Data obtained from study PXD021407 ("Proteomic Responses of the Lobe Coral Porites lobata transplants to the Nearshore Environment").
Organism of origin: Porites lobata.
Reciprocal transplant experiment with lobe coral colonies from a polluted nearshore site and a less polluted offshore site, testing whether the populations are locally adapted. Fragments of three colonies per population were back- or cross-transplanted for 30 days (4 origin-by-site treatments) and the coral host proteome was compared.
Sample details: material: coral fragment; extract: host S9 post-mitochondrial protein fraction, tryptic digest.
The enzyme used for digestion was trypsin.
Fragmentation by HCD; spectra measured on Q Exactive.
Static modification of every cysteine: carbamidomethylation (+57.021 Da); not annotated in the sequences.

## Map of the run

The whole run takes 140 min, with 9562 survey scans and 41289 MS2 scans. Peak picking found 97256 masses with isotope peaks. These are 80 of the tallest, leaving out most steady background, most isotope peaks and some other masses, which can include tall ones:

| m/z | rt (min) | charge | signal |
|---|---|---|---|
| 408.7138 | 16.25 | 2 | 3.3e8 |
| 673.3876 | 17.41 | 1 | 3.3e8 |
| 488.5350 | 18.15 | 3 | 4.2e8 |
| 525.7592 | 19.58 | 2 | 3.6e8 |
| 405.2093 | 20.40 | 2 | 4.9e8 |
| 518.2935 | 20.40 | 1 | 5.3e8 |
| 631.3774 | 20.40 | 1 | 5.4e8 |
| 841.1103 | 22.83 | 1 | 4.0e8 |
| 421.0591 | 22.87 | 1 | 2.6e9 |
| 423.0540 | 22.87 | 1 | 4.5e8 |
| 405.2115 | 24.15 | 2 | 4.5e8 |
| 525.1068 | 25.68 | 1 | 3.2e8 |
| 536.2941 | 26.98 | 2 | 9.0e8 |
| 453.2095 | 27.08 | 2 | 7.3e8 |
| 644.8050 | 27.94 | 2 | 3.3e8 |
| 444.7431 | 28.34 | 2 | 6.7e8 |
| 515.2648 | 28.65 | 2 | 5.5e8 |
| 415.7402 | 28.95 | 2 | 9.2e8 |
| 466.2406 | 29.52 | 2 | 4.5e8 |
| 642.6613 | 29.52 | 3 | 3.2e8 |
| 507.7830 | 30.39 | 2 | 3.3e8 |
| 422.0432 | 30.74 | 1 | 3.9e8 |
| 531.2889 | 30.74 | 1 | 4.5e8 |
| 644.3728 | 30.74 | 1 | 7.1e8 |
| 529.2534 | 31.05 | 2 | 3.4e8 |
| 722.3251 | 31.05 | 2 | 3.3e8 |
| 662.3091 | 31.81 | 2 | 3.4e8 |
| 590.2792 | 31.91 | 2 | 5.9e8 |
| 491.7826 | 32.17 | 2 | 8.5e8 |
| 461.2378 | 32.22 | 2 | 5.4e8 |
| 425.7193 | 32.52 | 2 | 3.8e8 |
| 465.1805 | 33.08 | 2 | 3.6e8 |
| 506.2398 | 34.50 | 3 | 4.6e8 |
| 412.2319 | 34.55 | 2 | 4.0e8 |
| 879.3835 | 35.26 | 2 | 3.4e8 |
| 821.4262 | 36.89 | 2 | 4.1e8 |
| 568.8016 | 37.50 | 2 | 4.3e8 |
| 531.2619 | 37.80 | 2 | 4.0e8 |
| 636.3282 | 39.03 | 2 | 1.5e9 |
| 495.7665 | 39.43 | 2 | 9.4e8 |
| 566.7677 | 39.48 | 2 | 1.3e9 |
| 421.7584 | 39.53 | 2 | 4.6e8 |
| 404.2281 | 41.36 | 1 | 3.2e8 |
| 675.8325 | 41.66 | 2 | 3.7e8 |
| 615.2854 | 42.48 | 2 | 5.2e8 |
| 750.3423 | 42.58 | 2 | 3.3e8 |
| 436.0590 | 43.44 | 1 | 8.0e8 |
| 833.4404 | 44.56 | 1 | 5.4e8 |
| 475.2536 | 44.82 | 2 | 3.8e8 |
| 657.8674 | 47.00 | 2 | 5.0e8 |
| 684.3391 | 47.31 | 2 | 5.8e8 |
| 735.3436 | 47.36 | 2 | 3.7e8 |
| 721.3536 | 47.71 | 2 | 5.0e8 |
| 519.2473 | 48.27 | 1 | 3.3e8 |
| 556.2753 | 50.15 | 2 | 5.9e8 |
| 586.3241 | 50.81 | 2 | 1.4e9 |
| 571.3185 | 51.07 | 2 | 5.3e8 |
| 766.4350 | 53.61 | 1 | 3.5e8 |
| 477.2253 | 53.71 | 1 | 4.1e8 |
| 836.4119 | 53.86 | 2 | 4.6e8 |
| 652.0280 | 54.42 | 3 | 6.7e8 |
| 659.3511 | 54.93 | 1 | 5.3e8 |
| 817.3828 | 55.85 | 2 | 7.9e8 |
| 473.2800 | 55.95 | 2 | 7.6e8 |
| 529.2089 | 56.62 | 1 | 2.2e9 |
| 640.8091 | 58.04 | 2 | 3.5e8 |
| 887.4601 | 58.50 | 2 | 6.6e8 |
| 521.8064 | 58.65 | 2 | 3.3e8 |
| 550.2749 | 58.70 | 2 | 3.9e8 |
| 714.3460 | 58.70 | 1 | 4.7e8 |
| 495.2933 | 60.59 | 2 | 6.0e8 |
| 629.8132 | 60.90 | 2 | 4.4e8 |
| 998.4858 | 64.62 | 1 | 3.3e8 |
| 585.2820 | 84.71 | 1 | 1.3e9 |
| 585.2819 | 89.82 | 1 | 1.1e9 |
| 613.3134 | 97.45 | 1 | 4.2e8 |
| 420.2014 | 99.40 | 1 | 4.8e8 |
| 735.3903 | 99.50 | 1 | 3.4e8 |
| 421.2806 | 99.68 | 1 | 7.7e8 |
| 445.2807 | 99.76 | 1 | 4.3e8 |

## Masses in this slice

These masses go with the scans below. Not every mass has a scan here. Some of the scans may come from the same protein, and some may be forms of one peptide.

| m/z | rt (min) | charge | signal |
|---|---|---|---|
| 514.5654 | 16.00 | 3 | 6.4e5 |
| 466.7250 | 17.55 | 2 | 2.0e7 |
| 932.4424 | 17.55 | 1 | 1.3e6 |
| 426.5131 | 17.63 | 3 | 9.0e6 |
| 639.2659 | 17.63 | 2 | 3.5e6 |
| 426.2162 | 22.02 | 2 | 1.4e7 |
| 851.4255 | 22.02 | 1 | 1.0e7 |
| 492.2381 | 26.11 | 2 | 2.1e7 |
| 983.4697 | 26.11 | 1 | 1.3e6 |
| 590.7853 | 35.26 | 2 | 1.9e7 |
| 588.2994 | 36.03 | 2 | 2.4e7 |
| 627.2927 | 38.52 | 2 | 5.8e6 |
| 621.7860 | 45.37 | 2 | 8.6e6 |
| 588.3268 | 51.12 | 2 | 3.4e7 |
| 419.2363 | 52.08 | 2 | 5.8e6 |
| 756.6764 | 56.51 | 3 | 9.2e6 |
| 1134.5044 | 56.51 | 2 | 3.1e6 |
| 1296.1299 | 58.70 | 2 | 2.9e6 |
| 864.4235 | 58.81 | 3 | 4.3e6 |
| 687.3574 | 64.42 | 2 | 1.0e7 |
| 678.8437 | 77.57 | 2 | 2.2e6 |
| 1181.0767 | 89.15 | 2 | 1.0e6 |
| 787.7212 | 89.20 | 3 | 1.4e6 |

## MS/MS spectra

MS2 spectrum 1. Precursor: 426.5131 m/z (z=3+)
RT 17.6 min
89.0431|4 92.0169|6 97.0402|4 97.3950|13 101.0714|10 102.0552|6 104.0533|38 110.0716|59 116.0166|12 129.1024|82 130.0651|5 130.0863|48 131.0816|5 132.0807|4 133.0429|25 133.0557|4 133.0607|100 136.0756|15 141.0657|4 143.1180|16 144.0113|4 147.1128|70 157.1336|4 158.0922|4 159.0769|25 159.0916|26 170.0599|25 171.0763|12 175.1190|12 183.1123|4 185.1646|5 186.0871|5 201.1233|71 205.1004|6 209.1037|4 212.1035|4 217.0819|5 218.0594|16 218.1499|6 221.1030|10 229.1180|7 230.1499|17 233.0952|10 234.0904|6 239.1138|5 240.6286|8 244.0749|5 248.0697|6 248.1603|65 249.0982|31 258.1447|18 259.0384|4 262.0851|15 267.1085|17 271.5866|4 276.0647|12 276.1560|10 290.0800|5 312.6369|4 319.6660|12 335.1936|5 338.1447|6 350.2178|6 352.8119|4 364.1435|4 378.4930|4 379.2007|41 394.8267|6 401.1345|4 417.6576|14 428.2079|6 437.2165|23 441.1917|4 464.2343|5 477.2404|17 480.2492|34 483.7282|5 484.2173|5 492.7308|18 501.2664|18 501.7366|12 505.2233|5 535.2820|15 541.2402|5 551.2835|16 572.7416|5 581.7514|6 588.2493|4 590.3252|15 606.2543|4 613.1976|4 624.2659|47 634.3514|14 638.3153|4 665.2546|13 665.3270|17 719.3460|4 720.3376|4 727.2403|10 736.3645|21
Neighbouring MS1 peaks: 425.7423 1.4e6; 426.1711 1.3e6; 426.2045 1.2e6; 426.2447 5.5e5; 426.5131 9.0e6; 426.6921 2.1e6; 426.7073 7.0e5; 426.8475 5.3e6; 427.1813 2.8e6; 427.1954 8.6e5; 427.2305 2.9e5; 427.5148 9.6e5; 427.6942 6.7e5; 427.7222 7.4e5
Shortlist:
1) DCEHANATMTK | confident, 99%
Annotated peaks:
102.0552  imm E
104.0533  imm M
110.0716  imm H
129.1024  y1-H2O
130.0863  y1-NH3
133.0429  imm C(cam)
147.1128  y1
230.1499  y2-H2O
240.6286  y4++
248.0697  a2
248.1603  y2
271.5866  b4++
276.0647  b2
338.1447  internal-EHA
379.2007  y3
428.2079  y8-H2O++
437.2165  y8++
480.2492  y4
492.7308  y9-H2O++
501.7366  y9++
551.2835  y5
572.7416  y10-H2O++
581.7514  y10++
613.1976  b5
665.3270  y6
727.2403  b6
736.3645  y7

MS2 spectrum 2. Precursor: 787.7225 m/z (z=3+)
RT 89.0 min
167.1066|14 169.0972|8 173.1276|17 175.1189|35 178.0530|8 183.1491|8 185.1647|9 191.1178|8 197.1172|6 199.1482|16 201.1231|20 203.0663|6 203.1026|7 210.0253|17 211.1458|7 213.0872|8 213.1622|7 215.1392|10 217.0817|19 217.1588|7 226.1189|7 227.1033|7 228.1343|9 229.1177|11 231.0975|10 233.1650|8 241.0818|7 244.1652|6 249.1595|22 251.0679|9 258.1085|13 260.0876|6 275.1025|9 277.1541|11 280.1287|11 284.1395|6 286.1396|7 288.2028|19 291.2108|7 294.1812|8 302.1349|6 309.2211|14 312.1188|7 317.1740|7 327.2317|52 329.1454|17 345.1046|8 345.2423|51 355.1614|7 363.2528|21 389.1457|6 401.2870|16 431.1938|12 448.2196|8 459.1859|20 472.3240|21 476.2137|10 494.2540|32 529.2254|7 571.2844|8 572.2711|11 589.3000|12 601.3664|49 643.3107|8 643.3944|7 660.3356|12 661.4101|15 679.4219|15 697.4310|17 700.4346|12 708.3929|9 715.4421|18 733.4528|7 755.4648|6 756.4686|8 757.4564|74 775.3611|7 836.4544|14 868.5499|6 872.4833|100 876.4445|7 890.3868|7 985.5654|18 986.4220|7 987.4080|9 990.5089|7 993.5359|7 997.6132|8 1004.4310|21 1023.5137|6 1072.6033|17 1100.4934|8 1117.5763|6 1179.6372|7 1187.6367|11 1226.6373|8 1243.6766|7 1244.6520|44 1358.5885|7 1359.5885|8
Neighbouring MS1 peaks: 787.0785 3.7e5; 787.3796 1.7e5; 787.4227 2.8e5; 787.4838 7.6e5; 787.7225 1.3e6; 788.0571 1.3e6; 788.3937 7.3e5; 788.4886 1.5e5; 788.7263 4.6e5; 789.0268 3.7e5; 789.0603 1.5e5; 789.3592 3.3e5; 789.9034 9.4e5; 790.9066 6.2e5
Shortlist:
1) QEAFLADDNLGDSLDGVEALIR | confident, 99%
Annotated peaks:
173.1276  internal-SL-CO
175.1189  y1
201.1231  internal-SL
203.0663  internal-DS
228.1343  internal-NL
229.1177  internal-LD
241.0818  b2-NH3
258.1085  b2
260.0876  internal-GDS
286.1396  internal-LGD
288.2028  y2
312.1188  b3-NH3
329.1454  b3
345.1046  internal-DDN
401.2870  y3
448.2196  a4
459.1859  b4-NH3
472.3240  y4
476.2137  b4
571.2844  b5-H2O
572.2711  b5-NH3
589.3000  b5
601.3664  y5
643.3107  b6-NH3
660.3356  b6
700.4346  y6
757.4564  y7
775.3611  b7
872.4833  y8
890.3868  b8
985.5654  y9
986.4220  b9-H2O
987.4080  b9-NH3
1004.4310  b9
1072.6033  y10
1100.4934  b10-NH3
1187.6367  y11
1226.6373  y12-H2O
1244.6520  y12
1358.5885  b13-H2O
1359.5885  b13-H2O M+1

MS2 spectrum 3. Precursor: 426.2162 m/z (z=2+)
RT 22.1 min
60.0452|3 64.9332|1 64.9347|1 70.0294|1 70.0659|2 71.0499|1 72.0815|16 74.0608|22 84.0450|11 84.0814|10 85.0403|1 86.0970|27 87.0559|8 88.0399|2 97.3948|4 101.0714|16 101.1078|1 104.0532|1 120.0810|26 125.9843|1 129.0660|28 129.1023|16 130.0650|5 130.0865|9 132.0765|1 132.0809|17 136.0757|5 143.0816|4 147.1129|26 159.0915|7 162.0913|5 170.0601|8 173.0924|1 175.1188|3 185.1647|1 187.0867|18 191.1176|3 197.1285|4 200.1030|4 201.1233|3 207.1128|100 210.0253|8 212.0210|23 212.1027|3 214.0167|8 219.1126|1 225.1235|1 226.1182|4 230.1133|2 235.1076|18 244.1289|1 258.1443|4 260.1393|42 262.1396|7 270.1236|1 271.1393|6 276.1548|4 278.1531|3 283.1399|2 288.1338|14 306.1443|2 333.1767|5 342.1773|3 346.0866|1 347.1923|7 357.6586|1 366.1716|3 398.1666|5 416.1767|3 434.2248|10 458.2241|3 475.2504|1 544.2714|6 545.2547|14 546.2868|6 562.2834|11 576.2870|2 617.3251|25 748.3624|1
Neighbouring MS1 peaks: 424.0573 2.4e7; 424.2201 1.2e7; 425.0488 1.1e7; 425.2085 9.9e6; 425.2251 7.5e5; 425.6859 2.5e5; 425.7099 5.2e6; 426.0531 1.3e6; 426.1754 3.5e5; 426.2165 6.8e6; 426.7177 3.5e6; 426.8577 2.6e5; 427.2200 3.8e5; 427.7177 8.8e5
Shortlist:
1) SFAAQAEK | confident, 99%
Annotated peaks:
60.0452  a1
84.0450  imm E-H2O
84.0814  imm K-NH3
101.0714  imm Q
101.1078  imm K
120.0810  imm F
129.1023  y1-H2O
130.0865  y1-NH3
147.1129  y1
207.1128  a2
235.1076  b2
258.1443  y2-H2O
271.1393  internal-AAQ
276.1548  y2
278.1531  a3
288.1338  b3-H2O
306.1443  b3
342.1773  internal-AAQA
347.1923  y3
458.2241  y4-NH3
475.2504  y4
546.2868  y5
617.3251  y6

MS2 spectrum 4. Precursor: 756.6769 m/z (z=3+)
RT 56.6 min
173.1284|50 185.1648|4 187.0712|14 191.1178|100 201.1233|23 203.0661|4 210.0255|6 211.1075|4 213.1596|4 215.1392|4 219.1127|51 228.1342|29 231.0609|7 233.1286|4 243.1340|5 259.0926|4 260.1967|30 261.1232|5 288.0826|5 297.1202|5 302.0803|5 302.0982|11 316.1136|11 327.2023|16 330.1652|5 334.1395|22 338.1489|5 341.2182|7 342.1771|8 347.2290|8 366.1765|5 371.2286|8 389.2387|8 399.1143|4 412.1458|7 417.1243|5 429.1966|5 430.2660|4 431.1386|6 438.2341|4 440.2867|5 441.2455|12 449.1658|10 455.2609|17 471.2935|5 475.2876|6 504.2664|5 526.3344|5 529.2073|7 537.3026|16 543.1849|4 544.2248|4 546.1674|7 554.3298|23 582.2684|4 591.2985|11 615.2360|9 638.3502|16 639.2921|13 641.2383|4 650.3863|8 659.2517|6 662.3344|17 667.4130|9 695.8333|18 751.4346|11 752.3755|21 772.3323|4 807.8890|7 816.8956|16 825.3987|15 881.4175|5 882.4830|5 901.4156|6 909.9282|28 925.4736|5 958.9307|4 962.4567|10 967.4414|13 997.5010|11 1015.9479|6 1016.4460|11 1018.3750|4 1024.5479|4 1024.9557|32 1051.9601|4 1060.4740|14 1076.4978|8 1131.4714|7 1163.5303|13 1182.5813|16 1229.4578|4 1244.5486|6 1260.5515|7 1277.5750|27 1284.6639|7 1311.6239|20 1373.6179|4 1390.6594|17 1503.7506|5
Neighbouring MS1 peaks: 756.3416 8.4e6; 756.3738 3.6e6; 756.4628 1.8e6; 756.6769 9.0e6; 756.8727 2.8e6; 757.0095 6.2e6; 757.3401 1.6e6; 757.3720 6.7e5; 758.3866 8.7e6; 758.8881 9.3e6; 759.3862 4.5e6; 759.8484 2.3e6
Shortlist:
1) FADDGEELLNSNHYASDEIK as its M+1 isotope | confident, 99%
Annotated peaks:
187.0712  internal-AD
191.1178  a2
203.0661  internal-SD
215.1392  internal-EL-CO
219.1127  b2
228.1342  internal-LN
231.0609  internal-DD
243.1340  internal-EL
259.0926  internal-EE
260.1967  y2
288.0826  internal-DDG
302.0982  internal-ADD
316.1136  internal-GEE
334.1395  b3
341.2182  internal-LLN
371.2286  y3-H2O
389.2387  y3
417.1243  internal-DDGE
429.1966  internal-GEEL
431.1386  internal-DGEE
449.1658  b4
504.2664  y4
582.2684  y10++
591.2985  y5
639.2921  y11++
662.3344  y6
695.8333  y12++
752.3755  y13++
807.8890  y14-H2O++
816.8956  y14++
825.3987  y7
881.4175  y15++
901.4156  y16-NH3++
909.9282  y16++
958.9307  y17-NH3++
962.4567  y8
967.4414  y17++
1015.9479  y18-H2O++
1016.4460  y18-NH3++
1024.9557  y18++
1060.4740  y19++
1076.4978  y9
1163.5303  y10
1260.5515  y11-NH3
1277.5750  y11
1390.6594  y12
1503.7506  y13

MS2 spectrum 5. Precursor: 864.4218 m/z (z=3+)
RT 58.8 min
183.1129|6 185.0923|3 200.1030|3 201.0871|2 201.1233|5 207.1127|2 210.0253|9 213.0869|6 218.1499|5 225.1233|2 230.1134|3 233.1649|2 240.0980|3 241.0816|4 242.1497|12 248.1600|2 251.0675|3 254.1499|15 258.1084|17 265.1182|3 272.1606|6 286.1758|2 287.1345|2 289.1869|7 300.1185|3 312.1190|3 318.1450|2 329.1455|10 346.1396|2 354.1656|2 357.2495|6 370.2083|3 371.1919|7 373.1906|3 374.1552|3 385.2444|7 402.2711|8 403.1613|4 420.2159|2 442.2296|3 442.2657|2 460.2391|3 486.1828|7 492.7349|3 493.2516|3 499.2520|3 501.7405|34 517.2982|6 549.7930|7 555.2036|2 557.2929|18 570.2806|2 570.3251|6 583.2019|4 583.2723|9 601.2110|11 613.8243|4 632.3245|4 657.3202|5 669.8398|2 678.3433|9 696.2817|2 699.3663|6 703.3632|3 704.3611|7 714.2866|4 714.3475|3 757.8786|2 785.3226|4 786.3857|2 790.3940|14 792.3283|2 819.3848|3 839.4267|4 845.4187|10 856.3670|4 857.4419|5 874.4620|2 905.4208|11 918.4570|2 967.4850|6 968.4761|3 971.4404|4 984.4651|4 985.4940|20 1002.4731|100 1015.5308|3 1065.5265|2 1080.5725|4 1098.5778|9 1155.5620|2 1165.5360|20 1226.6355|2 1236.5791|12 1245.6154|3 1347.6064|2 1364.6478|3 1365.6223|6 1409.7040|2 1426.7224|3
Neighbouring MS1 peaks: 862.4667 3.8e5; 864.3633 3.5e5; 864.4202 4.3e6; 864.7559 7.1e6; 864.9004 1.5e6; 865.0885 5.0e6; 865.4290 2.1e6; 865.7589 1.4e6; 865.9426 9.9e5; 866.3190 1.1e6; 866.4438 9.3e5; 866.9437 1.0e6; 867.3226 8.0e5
Shortlist:
1) VTALGQESAQLQEAYPDSADDIAAK | confident, 99%
Annotated peaks:
183.1129  b2-H2O
185.0923  internal-PD-CO
200.1030  internal-AQ
201.0871  internal-EA
201.1233  b2
213.0869  internal-PD
218.1499  y2
230.1134  internal-QE-CO
240.0980  internal-QE-H2O
242.1497  internal-QL
254.1499  b3-H2O
258.1084  internal-QE
272.1606  b3
286.1758  internal-TAL
287.1345  internal-SAQ
289.1869  y3
300.1185  internal-PDS
329.1455  internal-QEA
357.2495  a4
370.2083  internal-QLQ
371.1919  internal-LQE
385.2444  b4
402.2711  y4
442.2296  internal-LQEA
442.2657  b5
486.1828  internal-PDSAD
492.7349  y10-H2O++
499.2520  internal-QLQE
501.7405  y10++
517.2982  y5
570.3251  b6
583.2723  y11++
601.2110  internal-PDSADD
632.3245  y6
699.3663  b7
703.3632  y7
790.3940  y8
839.4267  b9-H2O
857.4419  b9
905.4208  y9
967.4850  b10-H2O
968.4761  b10-NH3
984.4651  y10-H2O
985.4940  b10
1002.4731  y10
1080.5725  b11-H2O
1098.5778  b11
1165.5360  y11
1226.6355  b12
1236.5791  y12
1347.6064  y13-H2O
1365.6223  y13
1426.7224  b14

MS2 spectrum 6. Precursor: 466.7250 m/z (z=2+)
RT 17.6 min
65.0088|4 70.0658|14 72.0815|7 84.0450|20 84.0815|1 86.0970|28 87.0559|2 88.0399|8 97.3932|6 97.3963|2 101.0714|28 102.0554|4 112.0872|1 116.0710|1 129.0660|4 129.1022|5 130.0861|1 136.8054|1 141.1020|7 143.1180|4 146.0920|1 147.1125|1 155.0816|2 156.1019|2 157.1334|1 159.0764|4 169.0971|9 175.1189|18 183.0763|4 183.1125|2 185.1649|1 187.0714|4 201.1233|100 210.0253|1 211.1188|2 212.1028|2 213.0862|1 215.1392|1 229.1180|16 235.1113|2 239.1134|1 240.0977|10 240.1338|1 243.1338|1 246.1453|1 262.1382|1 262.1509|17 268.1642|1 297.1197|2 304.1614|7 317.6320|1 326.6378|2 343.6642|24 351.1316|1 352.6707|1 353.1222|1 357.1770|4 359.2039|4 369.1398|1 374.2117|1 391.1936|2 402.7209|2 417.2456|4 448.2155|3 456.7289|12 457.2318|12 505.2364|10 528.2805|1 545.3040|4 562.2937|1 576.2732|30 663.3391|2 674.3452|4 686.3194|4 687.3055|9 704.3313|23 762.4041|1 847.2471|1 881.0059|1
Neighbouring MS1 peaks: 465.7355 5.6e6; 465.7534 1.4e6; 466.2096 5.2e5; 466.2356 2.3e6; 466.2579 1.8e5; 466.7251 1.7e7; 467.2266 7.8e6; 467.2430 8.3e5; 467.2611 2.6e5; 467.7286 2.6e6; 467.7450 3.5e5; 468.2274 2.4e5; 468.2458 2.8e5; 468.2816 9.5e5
Shortlist:
1) DIQANESR | confident, 99%
Annotated peaks:
84.0450  imm E-H2O
86.0970  imm L/I
87.0559  imm N
88.0399  a1
101.0714  imm Q
102.0554  imm E
112.0872  imm R-NH3
175.1189  y1
201.1233  a2
229.1180  b2
262.1509  y2
343.6642  y6-H2O++
352.6707  y6++
357.1770  b3
391.1936  y3
505.2364  y4
576.2732  y5
686.3194  y6-H2O
687.3055  y6-NH3
704.3313  y6

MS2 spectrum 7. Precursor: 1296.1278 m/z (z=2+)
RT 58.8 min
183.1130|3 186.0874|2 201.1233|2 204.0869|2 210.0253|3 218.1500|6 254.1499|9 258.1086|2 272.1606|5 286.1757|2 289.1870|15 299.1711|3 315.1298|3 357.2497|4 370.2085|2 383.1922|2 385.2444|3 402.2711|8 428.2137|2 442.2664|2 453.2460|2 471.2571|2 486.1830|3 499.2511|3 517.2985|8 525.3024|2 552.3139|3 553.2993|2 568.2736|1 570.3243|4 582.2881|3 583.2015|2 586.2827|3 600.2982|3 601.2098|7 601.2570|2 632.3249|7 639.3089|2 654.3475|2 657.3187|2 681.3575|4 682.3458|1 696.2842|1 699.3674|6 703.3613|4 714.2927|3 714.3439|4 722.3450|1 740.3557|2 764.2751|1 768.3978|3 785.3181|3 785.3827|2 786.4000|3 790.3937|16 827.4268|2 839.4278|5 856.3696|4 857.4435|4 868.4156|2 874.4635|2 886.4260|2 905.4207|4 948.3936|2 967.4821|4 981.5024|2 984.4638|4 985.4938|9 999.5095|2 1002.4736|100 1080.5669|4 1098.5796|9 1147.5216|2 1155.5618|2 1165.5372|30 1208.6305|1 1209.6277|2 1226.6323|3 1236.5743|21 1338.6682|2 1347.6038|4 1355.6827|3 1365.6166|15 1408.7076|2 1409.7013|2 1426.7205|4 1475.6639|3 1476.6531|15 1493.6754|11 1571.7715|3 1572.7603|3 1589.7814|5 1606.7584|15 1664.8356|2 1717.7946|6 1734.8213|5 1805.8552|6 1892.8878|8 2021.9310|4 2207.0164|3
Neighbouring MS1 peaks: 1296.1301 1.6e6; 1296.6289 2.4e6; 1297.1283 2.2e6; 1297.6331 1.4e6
Same neutral mass as scan 5, in a different charge state and at about the same time. Shared peaks include that scan's y6, y7, y8, y9, y10, y11, y12 and y13.
Shortlist:
1) VTALGQESAQLQEAYPDSADDIAAK | confident, 99%
Annotated peaks:
183.1130  b2-H2O
186.0874  internal-GQ
201.1233  b2
218.1500  y2
254.1499  b3-H2O
258.1086  internal-QE
272.1606  b3
286.1757  internal-TAL
289.1870  y3
299.1711  internal-LGQ
315.1298  internal-GQE
357.2497  a4
370.2085  internal-QLQ
385.2444  b4
402.2711  y4
428.2137  internal-LGQE
442.2664  b5
486.1830  internal-PDSAD
499.2511  internal-QLQE
517.2985  y5
552.3139  b6-H2O
553.2993  b6-NH3
570.3243  b6
601.2098  internal-PDSADD
632.3249  y6
681.3575  b7-H2O
682.3458  b7-NH3
699.3674  b7
703.3613  y7
786.4000  b8
790.3937  y8
839.4278  b9-H2O
857.4435  b9
905.4207  y9
967.4821  b10-H2O
984.4638  y10-H2O
985.4938  b10
1002.4736  y10
1080.5669  b11-H2O
1098.5796  b11
1147.5216  y11-H2O
1165.5372  y11
1208.6305  b12-H2O
1209.6277  b12-H2O M+1
1226.6323  b12
1236.5743  y12
1347.6038  y13-H2O
1355.6827  b13
1365.6166  y13
1408.7076  b14-H2O
1409.7013  b14-NH3
1426.7205  b14
1475.6639  y14-H2O
1476.6531  y14-NH3
1493.6754  y14
1571.7715  b15-H2O
1572.7603  b15-NH3
1589.7814  b15
1606.7584  y15
1717.7946  y16-NH3
1734.8213  y16
1805.8552  y17
1892.8878  y18
2021.9310  y19
2207.0164  y21

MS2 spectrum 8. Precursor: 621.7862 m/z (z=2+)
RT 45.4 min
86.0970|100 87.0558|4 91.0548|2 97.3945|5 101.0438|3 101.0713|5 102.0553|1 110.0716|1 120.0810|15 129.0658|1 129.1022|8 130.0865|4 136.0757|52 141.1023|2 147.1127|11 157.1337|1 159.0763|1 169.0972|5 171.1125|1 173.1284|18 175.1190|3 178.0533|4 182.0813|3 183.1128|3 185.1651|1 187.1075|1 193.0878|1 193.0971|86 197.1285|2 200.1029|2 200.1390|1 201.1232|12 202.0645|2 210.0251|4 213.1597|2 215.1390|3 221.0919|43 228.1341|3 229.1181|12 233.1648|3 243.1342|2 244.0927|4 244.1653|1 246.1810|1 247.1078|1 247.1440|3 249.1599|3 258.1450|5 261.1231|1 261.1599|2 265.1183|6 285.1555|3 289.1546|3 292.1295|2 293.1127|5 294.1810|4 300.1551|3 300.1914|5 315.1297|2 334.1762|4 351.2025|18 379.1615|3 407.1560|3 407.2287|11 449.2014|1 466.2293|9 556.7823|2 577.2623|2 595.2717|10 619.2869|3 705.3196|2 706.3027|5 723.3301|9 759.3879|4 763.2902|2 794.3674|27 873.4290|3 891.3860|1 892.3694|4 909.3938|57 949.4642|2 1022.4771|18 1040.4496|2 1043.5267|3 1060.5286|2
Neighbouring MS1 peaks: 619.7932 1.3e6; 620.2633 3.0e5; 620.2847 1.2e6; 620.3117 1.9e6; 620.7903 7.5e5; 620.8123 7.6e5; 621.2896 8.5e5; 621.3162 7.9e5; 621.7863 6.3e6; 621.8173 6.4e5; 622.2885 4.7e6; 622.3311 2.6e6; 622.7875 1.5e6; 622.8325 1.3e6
Shortlist:
1) GYIDAQEDGFK | confident, 99%
Annotated peaks:
86.0970  imm L/I
101.0713  imm Q
102.0553  imm E
120.0810  imm F
129.1022  y1-H2O
130.0865  y1-NH3
136.0757  imm Y
147.1127  y1
193.0971  a2
200.1029  internal-AQ
201.1232  internal-ID-CO
221.0919  b2
229.1181  internal-ID
294.1810  y2
300.1551  internal-IDA
315.1297  internal-DAQ
334.1762  b3
351.2025  y3
449.2014  b4
466.2293  y4
577.2623  y5-H2O
595.2717  y5
705.3196  y6-H2O
706.3027  y6-NH3
723.3301  y6
794.3674  y7
891.3860  y8-H2O
892.3694  b8
909.3938  y8
1022.4771  y9

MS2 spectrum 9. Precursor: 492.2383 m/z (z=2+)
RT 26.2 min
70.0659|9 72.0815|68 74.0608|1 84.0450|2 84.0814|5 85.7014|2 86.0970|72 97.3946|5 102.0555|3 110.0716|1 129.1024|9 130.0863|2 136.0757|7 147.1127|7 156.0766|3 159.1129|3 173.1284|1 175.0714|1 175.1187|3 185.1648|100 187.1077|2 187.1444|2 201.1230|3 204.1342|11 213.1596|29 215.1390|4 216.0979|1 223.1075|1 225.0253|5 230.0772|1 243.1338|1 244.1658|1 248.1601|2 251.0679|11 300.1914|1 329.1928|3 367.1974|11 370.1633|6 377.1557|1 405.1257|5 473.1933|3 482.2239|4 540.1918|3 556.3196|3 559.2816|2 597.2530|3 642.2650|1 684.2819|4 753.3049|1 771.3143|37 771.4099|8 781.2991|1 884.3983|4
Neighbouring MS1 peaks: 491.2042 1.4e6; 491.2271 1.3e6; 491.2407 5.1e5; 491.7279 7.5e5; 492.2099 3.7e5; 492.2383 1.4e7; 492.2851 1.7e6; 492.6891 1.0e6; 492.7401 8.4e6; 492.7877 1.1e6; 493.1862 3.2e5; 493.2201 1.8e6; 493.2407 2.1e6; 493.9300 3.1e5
Shortlist:
1) VLSSDDYGK | confident, 99%
Annotated peaks:
72.0815  imm V
84.0814  imm K-NH3
86.0970  imm L/I
129.1024  y1-H2O
130.0863  y1-NH3
136.0757  imm Y
147.1127  y1
173.1284  internal-LS-CO
175.0714  internal-SS
185.1648  a2
187.1077  y2-NH3
201.1230  internal-LS
204.1342  y2
213.1596  b2
300.1914  b3
367.1974  y3
377.1557  y7-H2O++
405.1257  internal-SSDD
482.2239  y4
597.2530  y5
684.2819  y6
753.3049  y7-H2O
771.3143  y7
884.3983  y8

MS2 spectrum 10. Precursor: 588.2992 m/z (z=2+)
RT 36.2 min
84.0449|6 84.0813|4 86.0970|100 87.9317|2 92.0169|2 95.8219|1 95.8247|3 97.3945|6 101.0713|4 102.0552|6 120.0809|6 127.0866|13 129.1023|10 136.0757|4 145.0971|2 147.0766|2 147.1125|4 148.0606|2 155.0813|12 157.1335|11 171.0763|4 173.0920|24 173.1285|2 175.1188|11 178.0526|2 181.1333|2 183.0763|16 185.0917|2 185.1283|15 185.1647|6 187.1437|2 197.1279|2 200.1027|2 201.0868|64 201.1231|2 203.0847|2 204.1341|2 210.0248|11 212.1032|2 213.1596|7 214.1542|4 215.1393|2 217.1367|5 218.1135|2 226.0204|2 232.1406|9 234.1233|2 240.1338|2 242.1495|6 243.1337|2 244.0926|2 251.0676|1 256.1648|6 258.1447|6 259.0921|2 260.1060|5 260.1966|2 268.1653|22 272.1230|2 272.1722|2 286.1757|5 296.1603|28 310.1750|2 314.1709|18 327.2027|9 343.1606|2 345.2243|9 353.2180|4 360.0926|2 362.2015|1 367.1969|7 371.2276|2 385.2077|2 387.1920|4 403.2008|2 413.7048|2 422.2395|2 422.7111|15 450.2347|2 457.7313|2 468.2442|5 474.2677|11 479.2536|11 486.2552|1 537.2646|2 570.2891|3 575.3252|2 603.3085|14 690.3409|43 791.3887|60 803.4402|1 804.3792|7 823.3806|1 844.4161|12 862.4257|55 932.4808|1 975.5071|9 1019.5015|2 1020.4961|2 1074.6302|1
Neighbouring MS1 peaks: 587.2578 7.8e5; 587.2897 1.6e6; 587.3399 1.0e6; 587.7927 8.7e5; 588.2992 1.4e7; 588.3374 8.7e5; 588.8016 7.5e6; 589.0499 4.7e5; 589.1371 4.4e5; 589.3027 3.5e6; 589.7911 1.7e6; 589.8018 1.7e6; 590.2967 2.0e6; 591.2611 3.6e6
Shortlist:
1) EAIATSEELGR | confident, 99%
Annotated peaks:
84.0449  imm E-H2O
86.0970  imm L/I
102.0552  a1
157.1335  internal-AI-CO
173.0920  a2
175.1188  y1
183.0763  b2-H2O
185.1283  internal-AI
201.0868  b2
215.1393  internal-EL-CO
232.1406  y2
243.1337  internal-EL
256.1648  internal-AIA
259.0921  internal-EE
286.1757  a3
296.1603  b3-H2O
314.1709  b3
345.2243  y3
367.1969  b4-H2O
385.2077  b4
387.1920  y7-H2O++
422.7111  y8-H2O++
468.2442  b5-H2O
474.2677  y4
479.2536  y9-H2O++
486.2552  b5
603.3085  y5
690.3409  y6
791.3887  y7
844.4161  y8-H2O
862.4257  y8
975.5071  y9

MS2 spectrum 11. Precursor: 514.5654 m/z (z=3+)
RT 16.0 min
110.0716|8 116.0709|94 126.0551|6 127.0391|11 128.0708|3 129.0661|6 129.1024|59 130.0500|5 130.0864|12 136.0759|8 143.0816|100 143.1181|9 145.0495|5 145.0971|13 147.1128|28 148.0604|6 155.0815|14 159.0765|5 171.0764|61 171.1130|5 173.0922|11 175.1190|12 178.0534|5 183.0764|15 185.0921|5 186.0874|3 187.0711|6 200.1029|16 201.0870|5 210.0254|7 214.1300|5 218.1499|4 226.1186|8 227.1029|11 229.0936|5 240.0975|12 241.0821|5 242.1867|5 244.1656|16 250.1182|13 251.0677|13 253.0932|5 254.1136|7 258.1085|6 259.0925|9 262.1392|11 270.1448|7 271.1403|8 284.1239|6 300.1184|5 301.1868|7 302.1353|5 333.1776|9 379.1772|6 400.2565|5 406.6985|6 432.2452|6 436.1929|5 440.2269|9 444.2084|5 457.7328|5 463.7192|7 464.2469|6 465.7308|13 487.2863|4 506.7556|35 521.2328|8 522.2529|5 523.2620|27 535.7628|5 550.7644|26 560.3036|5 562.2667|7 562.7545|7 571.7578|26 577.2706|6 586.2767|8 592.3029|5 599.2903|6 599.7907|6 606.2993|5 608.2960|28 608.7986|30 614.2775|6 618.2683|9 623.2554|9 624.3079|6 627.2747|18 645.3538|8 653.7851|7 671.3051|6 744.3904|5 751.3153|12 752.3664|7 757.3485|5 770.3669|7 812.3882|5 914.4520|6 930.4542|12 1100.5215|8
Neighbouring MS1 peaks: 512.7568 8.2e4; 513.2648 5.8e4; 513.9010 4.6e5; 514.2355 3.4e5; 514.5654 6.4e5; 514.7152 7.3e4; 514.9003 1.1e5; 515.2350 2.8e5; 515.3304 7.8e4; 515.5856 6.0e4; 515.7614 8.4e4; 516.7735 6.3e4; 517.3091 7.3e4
Shortlist:
1) EAAQTDNHDQVADK | confident, 99%
Annotated peaks:
110.0716  imm H
129.1024  y1-H2O
130.0864  y1-NH3
147.1128  y1
173.0922  a2
183.0764  b2-H2O
201.0870  b2
254.1136  b3-H2O
262.1392  y2
333.1776  y3
406.6985  y7++
432.2452  y4
463.7192  y8++
521.2328  y9++
560.3036  y5
562.7545  y10-H2O++
571.7578  y10++
627.2747  y11-NH3++
671.3051  y12++
812.3882  y7

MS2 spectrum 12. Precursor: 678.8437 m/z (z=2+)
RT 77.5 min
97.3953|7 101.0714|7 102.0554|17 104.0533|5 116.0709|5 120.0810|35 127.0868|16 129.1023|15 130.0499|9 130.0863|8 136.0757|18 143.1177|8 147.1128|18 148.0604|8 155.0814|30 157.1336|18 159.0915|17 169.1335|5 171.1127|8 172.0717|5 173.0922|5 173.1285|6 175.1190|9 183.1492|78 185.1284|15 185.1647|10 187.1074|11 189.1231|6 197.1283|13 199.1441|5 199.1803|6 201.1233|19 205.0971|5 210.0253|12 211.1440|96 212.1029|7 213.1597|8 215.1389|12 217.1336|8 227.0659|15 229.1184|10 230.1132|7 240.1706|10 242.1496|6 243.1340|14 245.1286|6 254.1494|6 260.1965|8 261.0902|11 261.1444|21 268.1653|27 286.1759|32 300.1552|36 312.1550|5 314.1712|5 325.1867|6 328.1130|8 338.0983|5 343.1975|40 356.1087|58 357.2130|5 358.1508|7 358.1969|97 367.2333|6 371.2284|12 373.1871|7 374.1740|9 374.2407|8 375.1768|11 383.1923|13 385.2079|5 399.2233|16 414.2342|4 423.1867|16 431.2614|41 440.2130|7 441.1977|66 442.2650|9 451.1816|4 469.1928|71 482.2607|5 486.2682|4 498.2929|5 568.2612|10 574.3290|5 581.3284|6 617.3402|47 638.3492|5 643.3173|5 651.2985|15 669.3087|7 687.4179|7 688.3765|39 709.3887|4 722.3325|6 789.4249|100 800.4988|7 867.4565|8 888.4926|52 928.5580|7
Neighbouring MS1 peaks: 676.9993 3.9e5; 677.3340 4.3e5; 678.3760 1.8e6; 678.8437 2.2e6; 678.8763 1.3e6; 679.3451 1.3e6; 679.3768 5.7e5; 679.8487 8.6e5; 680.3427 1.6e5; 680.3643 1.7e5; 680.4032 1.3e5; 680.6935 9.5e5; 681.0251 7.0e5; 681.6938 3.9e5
Shortlist:
1) (pyro)-QDEIVTAWGNLK | confident, 99%
Annotated peaks:
101.0714  imm Q
102.0554  imm E
129.1023  y1-H2O
130.0863  y1-NH3
147.1128  y1
159.0915  imm W
227.0659  b2
260.1965  y2
328.1130  a3
338.0983  b3-H2O
356.1087  b3
357.2130  y3-NH3
358.1508  internal-WGN
374.2407  y3
414.2342  y4-NH3
431.2614  y4
441.1977  a4
451.1816  b4-H2O
469.1928  b4
568.2612  b5
617.3402  y5
651.2985  b6-H2O
669.3087  b6
688.3765  y6
722.3325  b7-H2O
789.4249  y7
888.4926  y8

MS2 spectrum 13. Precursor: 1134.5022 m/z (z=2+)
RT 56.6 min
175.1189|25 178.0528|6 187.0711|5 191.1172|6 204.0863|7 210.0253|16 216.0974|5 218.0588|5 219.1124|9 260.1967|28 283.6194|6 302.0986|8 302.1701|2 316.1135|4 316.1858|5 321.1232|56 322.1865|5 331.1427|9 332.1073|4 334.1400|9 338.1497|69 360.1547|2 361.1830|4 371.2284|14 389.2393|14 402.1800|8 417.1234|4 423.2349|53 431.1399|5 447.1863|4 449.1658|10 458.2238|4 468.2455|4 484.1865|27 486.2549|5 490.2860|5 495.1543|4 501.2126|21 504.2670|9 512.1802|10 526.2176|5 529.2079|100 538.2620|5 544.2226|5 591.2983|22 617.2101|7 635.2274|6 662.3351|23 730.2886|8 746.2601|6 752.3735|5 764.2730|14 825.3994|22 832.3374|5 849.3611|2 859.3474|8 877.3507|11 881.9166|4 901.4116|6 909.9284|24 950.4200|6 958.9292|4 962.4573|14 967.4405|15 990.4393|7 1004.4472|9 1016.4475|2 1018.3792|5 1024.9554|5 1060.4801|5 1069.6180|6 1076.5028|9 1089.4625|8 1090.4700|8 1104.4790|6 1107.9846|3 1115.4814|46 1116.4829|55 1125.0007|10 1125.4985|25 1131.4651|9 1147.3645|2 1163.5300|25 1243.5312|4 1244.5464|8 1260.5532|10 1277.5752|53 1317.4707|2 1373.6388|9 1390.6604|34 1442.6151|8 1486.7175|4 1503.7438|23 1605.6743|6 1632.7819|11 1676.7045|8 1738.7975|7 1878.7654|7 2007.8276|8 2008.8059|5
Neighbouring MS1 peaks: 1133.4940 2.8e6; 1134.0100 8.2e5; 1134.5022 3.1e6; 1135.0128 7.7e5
Shortlist:
1) FADDGEELLNSNHYASDEIK as its M+1 isotope | fairly confident, 90%
Annotated peaks:
187.0711  internal-AD
191.1172  a2
219.1124  b2
260.1967  y2
302.0986  internal-ADD
316.1135  internal-GEE
332.1073  internal-SDE
334.1400  b3
371.2284  y3-H2O
389.2393  y3
417.1234  internal-DDGE
431.1399  internal-DGEE
449.1658  b4
486.2549  y4-H2O
504.2670  y4
591.2983  y5
635.2274  b6
662.3351  y6
746.2601  b7-H2O
752.3735  y13++
764.2730  b7
825.3994  y7
849.3611  a8
859.3474  b8-H2O
877.3507  b8
901.4116  y16-NH3++
909.9284  y16++
958.9292  y17-NH3++
962.4573  y8
967.4405  y17++
990.4393  b9
1016.4475  y18-NH3++
1024.9554  y18++
1060.4801  y19++
1076.5028  y9
1104.4790  b10
1125.0007  parent-H2O++
1125.4985  parent-NH3++
1163.5300  y10
1260.5532  y11-NH3
1277.5752  y11
1373.6388  y12-NH3
1390.6604  y12
1442.6151  b13
1486.7175  y13-NH3
1503.7438  y13
1605.6743  b14
1632.7819  y14
1676.7045  b15
1878.7654  b17
2007.8276  b18

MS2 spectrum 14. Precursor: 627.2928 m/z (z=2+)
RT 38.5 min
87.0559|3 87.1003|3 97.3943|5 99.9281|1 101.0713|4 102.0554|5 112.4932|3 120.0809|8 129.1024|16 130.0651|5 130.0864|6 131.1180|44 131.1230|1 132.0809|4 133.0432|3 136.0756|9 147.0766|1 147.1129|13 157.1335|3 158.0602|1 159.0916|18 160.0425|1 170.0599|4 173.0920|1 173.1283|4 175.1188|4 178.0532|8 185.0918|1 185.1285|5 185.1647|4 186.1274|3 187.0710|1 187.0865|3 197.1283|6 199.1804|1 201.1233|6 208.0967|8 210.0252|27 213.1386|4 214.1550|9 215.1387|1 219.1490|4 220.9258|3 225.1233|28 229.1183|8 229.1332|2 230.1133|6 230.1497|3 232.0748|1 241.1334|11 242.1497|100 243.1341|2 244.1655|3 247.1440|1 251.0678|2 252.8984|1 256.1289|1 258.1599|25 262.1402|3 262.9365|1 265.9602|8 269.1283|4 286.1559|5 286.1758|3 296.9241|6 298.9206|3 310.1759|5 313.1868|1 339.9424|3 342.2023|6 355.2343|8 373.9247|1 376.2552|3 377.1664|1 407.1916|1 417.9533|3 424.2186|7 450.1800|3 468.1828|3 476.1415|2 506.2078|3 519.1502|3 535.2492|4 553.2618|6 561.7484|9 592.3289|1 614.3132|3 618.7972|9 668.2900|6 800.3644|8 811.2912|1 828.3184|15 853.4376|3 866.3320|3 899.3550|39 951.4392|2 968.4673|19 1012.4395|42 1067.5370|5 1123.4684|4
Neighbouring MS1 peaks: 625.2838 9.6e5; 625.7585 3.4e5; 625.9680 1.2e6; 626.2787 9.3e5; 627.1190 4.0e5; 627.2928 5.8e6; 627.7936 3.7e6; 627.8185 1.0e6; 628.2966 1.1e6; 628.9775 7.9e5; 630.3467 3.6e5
Shortlist:
1) LQIACDENYK | confident, 99%
Annotated peaks:
87.0559  imm N
101.0713  imm Q
102.0554  imm E
129.1024  y1-H2O
130.0864  y1-NH3
133.0432  imm C(cam)
136.0756  imm Y
147.1129  y1
157.1335  internal-IA-CO
185.1285  internal-IA
214.1550  a2
225.1233  b2-NH3
232.0748  internal-AC
242.1497  b2
310.1759  y2
313.1868  internal-QIA
355.2343  b3
407.1916  y3-NH3
424.2186  y3
450.1800  y7++
476.1415  internal-ACDE
519.1502  internal-CDEN
535.2492  y4-H2O
553.2618  y4
561.7484  y9-H2O++
668.2900  y5
811.2912  y6-NH3
828.3184  y6
899.3550  y7
1012.4395  y8
1123.4684  y9-NH3
Looks chimeric with: WVDNFSETKK, charge 2, m/z 627.31; its peaks: b2 286.1559, y3 376.2552, y5 592.3289, y7 853.4376, y8 968.4673, y9 1067.5370

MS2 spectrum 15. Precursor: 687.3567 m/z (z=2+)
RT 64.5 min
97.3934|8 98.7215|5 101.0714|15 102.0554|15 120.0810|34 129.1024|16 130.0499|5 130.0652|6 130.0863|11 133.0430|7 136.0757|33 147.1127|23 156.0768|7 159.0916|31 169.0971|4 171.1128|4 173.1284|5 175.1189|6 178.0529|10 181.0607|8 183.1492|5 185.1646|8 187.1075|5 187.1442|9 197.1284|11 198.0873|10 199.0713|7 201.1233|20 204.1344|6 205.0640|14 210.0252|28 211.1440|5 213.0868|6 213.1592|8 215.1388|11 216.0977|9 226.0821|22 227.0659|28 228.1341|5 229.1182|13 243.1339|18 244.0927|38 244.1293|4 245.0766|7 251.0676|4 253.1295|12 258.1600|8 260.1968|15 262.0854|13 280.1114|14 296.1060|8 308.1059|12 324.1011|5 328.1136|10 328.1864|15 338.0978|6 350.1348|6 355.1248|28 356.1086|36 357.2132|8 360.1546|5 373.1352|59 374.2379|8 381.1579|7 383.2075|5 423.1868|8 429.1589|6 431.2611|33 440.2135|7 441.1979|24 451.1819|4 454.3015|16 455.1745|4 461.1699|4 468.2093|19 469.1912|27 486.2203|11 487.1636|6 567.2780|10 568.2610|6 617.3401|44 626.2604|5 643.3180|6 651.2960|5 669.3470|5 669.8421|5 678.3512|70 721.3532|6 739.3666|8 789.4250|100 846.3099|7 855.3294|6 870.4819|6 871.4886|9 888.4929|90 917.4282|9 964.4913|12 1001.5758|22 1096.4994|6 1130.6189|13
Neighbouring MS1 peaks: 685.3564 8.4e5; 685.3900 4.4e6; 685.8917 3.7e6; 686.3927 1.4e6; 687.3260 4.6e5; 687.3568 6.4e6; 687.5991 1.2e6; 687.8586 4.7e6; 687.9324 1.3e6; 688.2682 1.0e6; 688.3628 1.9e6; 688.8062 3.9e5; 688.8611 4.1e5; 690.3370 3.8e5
Against scan 12, this peptide measures about 17.03 Da heavier. Recurring here: that scan's y1, y2, y3, y4, y5, y7 and y8. Shifted by that mass: that scan's b2 to 244.0927, b3 to 373.1352, b4 to 486.2203.
Shortlist:
1) QDEIVTAWGNLK | confident, 99%
Annotated peaks:
101.0714  a1
102.0554  imm E
129.1024  y1-H2O
130.0863  y1-NH3
147.1127  y1
159.0916  imm W
173.1284  internal-VT-CO
185.1646  internal-IV-CO
201.1233  internal-VT
213.1592  internal-IV
215.1388  internal-EI-CO
216.0977  a2
226.0821  b2-H2O
227.0659  b2-NH3
228.1341  internal-NL
243.1339  internal-EI
244.0927  b2
245.0766  internal-DE
260.1968  y2
355.1248  b3-H2O
356.1086  b3-NH3
357.2132  y3-NH3
373.1352  b3
374.2379  y3
431.2611  y4
468.2093  b4-H2O
469.1912  b4-NH3
486.2203  b4
567.2780  b5-H2O
568.2610  b5-NH3
617.3401  y5
678.3512  parent-H2O++
739.3666  b7-H2O
789.4250  y7
870.4819  y8-H2O
888.4929  y8
1001.5758  y9
1096.4994  b10-H2O
1130.6189  y10

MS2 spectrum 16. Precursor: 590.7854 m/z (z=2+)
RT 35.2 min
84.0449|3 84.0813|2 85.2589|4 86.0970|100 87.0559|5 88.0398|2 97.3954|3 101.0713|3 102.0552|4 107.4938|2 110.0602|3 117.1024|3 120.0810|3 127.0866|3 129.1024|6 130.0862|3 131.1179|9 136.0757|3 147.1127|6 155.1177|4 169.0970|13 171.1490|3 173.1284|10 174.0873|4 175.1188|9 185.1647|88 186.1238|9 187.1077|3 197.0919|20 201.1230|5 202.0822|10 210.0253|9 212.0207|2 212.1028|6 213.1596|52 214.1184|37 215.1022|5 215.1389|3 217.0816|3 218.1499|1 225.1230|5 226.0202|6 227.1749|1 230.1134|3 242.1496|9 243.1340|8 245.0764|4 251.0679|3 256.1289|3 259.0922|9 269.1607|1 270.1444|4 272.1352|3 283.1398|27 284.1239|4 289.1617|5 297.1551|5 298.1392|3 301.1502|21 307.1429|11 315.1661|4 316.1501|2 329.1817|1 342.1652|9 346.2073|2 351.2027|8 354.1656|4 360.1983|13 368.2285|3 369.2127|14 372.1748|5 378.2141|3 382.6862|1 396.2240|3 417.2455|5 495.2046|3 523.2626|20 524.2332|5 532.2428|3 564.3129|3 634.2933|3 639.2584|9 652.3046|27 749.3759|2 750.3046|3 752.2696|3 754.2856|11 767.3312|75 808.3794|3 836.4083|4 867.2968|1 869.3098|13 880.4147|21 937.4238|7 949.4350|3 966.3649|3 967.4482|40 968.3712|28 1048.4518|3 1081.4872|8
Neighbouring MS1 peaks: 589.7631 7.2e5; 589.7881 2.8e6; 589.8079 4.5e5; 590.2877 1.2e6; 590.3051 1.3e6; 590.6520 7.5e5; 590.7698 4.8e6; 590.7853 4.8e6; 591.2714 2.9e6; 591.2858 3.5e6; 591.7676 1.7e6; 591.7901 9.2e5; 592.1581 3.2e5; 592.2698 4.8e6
Shortlist:
1) VNSIDEYANR | confident, 99%
Annotated peaks:
84.0449  imm E-H2O
86.0970  imm L/I
87.0559  imm N
88.0398  imm D
102.0552  imm E
136.0757  imm Y
173.1284  internal-SI-CO
174.0873  internal-NS-CO
175.1188  y1
186.1238  a2
197.0919  b2-NH3
201.1230  internal-SI
202.0822  internal-NS
214.1184  b2
217.0816  internal-DE-CO
245.0764  internal-DE
272.1352  y2-NH3
283.1398  b3-H2O
284.1239  b3-NH3
289.1617  y2
297.1551  internal-NSI-H2O
298.1392  internal-SID-H2O
301.1502  b3
315.1661  internal-NSI
316.1501  internal-SID
360.1983  y3
396.2240  b4-H2O
523.2626  y4
532.2428  y9-H2O++
634.2933  y5-H2O
652.3046  y5
750.3046  y6-NH3
767.3312  y6
880.4147  y7
949.4350  y8-H2O
967.4482  y8
1081.4872  y9

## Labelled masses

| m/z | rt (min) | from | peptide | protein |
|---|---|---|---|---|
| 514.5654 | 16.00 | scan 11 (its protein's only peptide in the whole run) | EAAQTDNHDQVADK | RING-type E3 ubiquitin transferase (A0ABN8QYM6) (rests on one peptide) |
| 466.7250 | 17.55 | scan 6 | DIQANESR | Spectrin alpha chain (A0ABN8NM60) |
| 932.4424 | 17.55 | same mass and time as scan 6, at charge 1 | DIQANESR | Spectrin alpha chain (A0ABN8NM60) |
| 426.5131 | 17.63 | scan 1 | DCEHANATMTK | Spectrin alpha chain (A0ABN8NM60) |
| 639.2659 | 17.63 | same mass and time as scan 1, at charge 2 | DCEHANATMTK | Spectrin alpha chain (A0ABN8NM60) |
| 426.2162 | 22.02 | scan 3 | SFAAQAEK | Spectrin alpha chain (A0ABN8NM60) |
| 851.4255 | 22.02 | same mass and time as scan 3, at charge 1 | SFAAQAEK | Spectrin alpha chain (A0ABN8NM60) |
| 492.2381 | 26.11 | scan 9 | VLSSDDYGK | Spectrin alpha chain (A0ABN8NM60) |
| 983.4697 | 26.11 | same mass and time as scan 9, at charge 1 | VLSSDDYGK | Spectrin alpha chain (A0ABN8NM60) |
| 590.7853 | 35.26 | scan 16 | VNSIDEYANR | Spectrin alpha chain (A0ABN8NM60) |
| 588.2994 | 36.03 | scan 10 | EAIATSEELGR | Spectrin alpha chain (A0ABN8NM60) |
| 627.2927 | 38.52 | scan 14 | LQIACDENYK | Spectrin alpha chain (A0ABN8NM60) |
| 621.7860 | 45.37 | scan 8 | GYIDAQEDGFK | Spectrin alpha chain (A0ABN8NM60) |
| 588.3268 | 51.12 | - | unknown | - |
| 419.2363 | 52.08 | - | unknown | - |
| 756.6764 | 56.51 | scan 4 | FADDGEELLNSNHYASDEIK as its M+1 isotope | Spectrin alpha chain (A0ABN8NM60) |
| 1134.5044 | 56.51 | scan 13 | FADDGEELLNSNHYASDEIK as its M+1 isotope | Spectrin alpha chain (A0ABN8NM60) |
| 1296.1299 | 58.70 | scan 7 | VTALGQESAQLQEAYPDSADDIAAK | Spectrin alpha chain (A0ABN8NM60) |
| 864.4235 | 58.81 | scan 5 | VTALGQESAQLQEAYPDSADDIAAK | Spectrin alpha chain (A0ABN8NM60) |
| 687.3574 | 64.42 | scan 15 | QDEIVTAWGNLK | Spectrin alpha chain (A0ABN8NM60) |
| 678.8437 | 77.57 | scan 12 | (pyro)-QDEIVTAWGNLK | Spectrin alpha chain (A0ABN8NM60) |
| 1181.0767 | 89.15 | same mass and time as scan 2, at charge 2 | QEAFLADDNLGDSLDGVEALIR | Spectrin alpha chain (A0ABN8NM60) |
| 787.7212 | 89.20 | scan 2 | QEAFLADDNLGDSLDGVEALIR | Spectrin alpha chain (A0ABN8NM60) |

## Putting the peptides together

- Scans 1, 2, 3, 4, 5, 6, 7, 8, 9, 10, 12, 13, 14, 15 and 16: 12 peptides of Spectrin alpha chain (PLOB_00023024, A0ABN8NM60). These scans cover residues 67-76, 172-182, 200-207, 280-288, 314-350, 411-421, 423-442, 478-510 and 518-535 of its 2415 residues.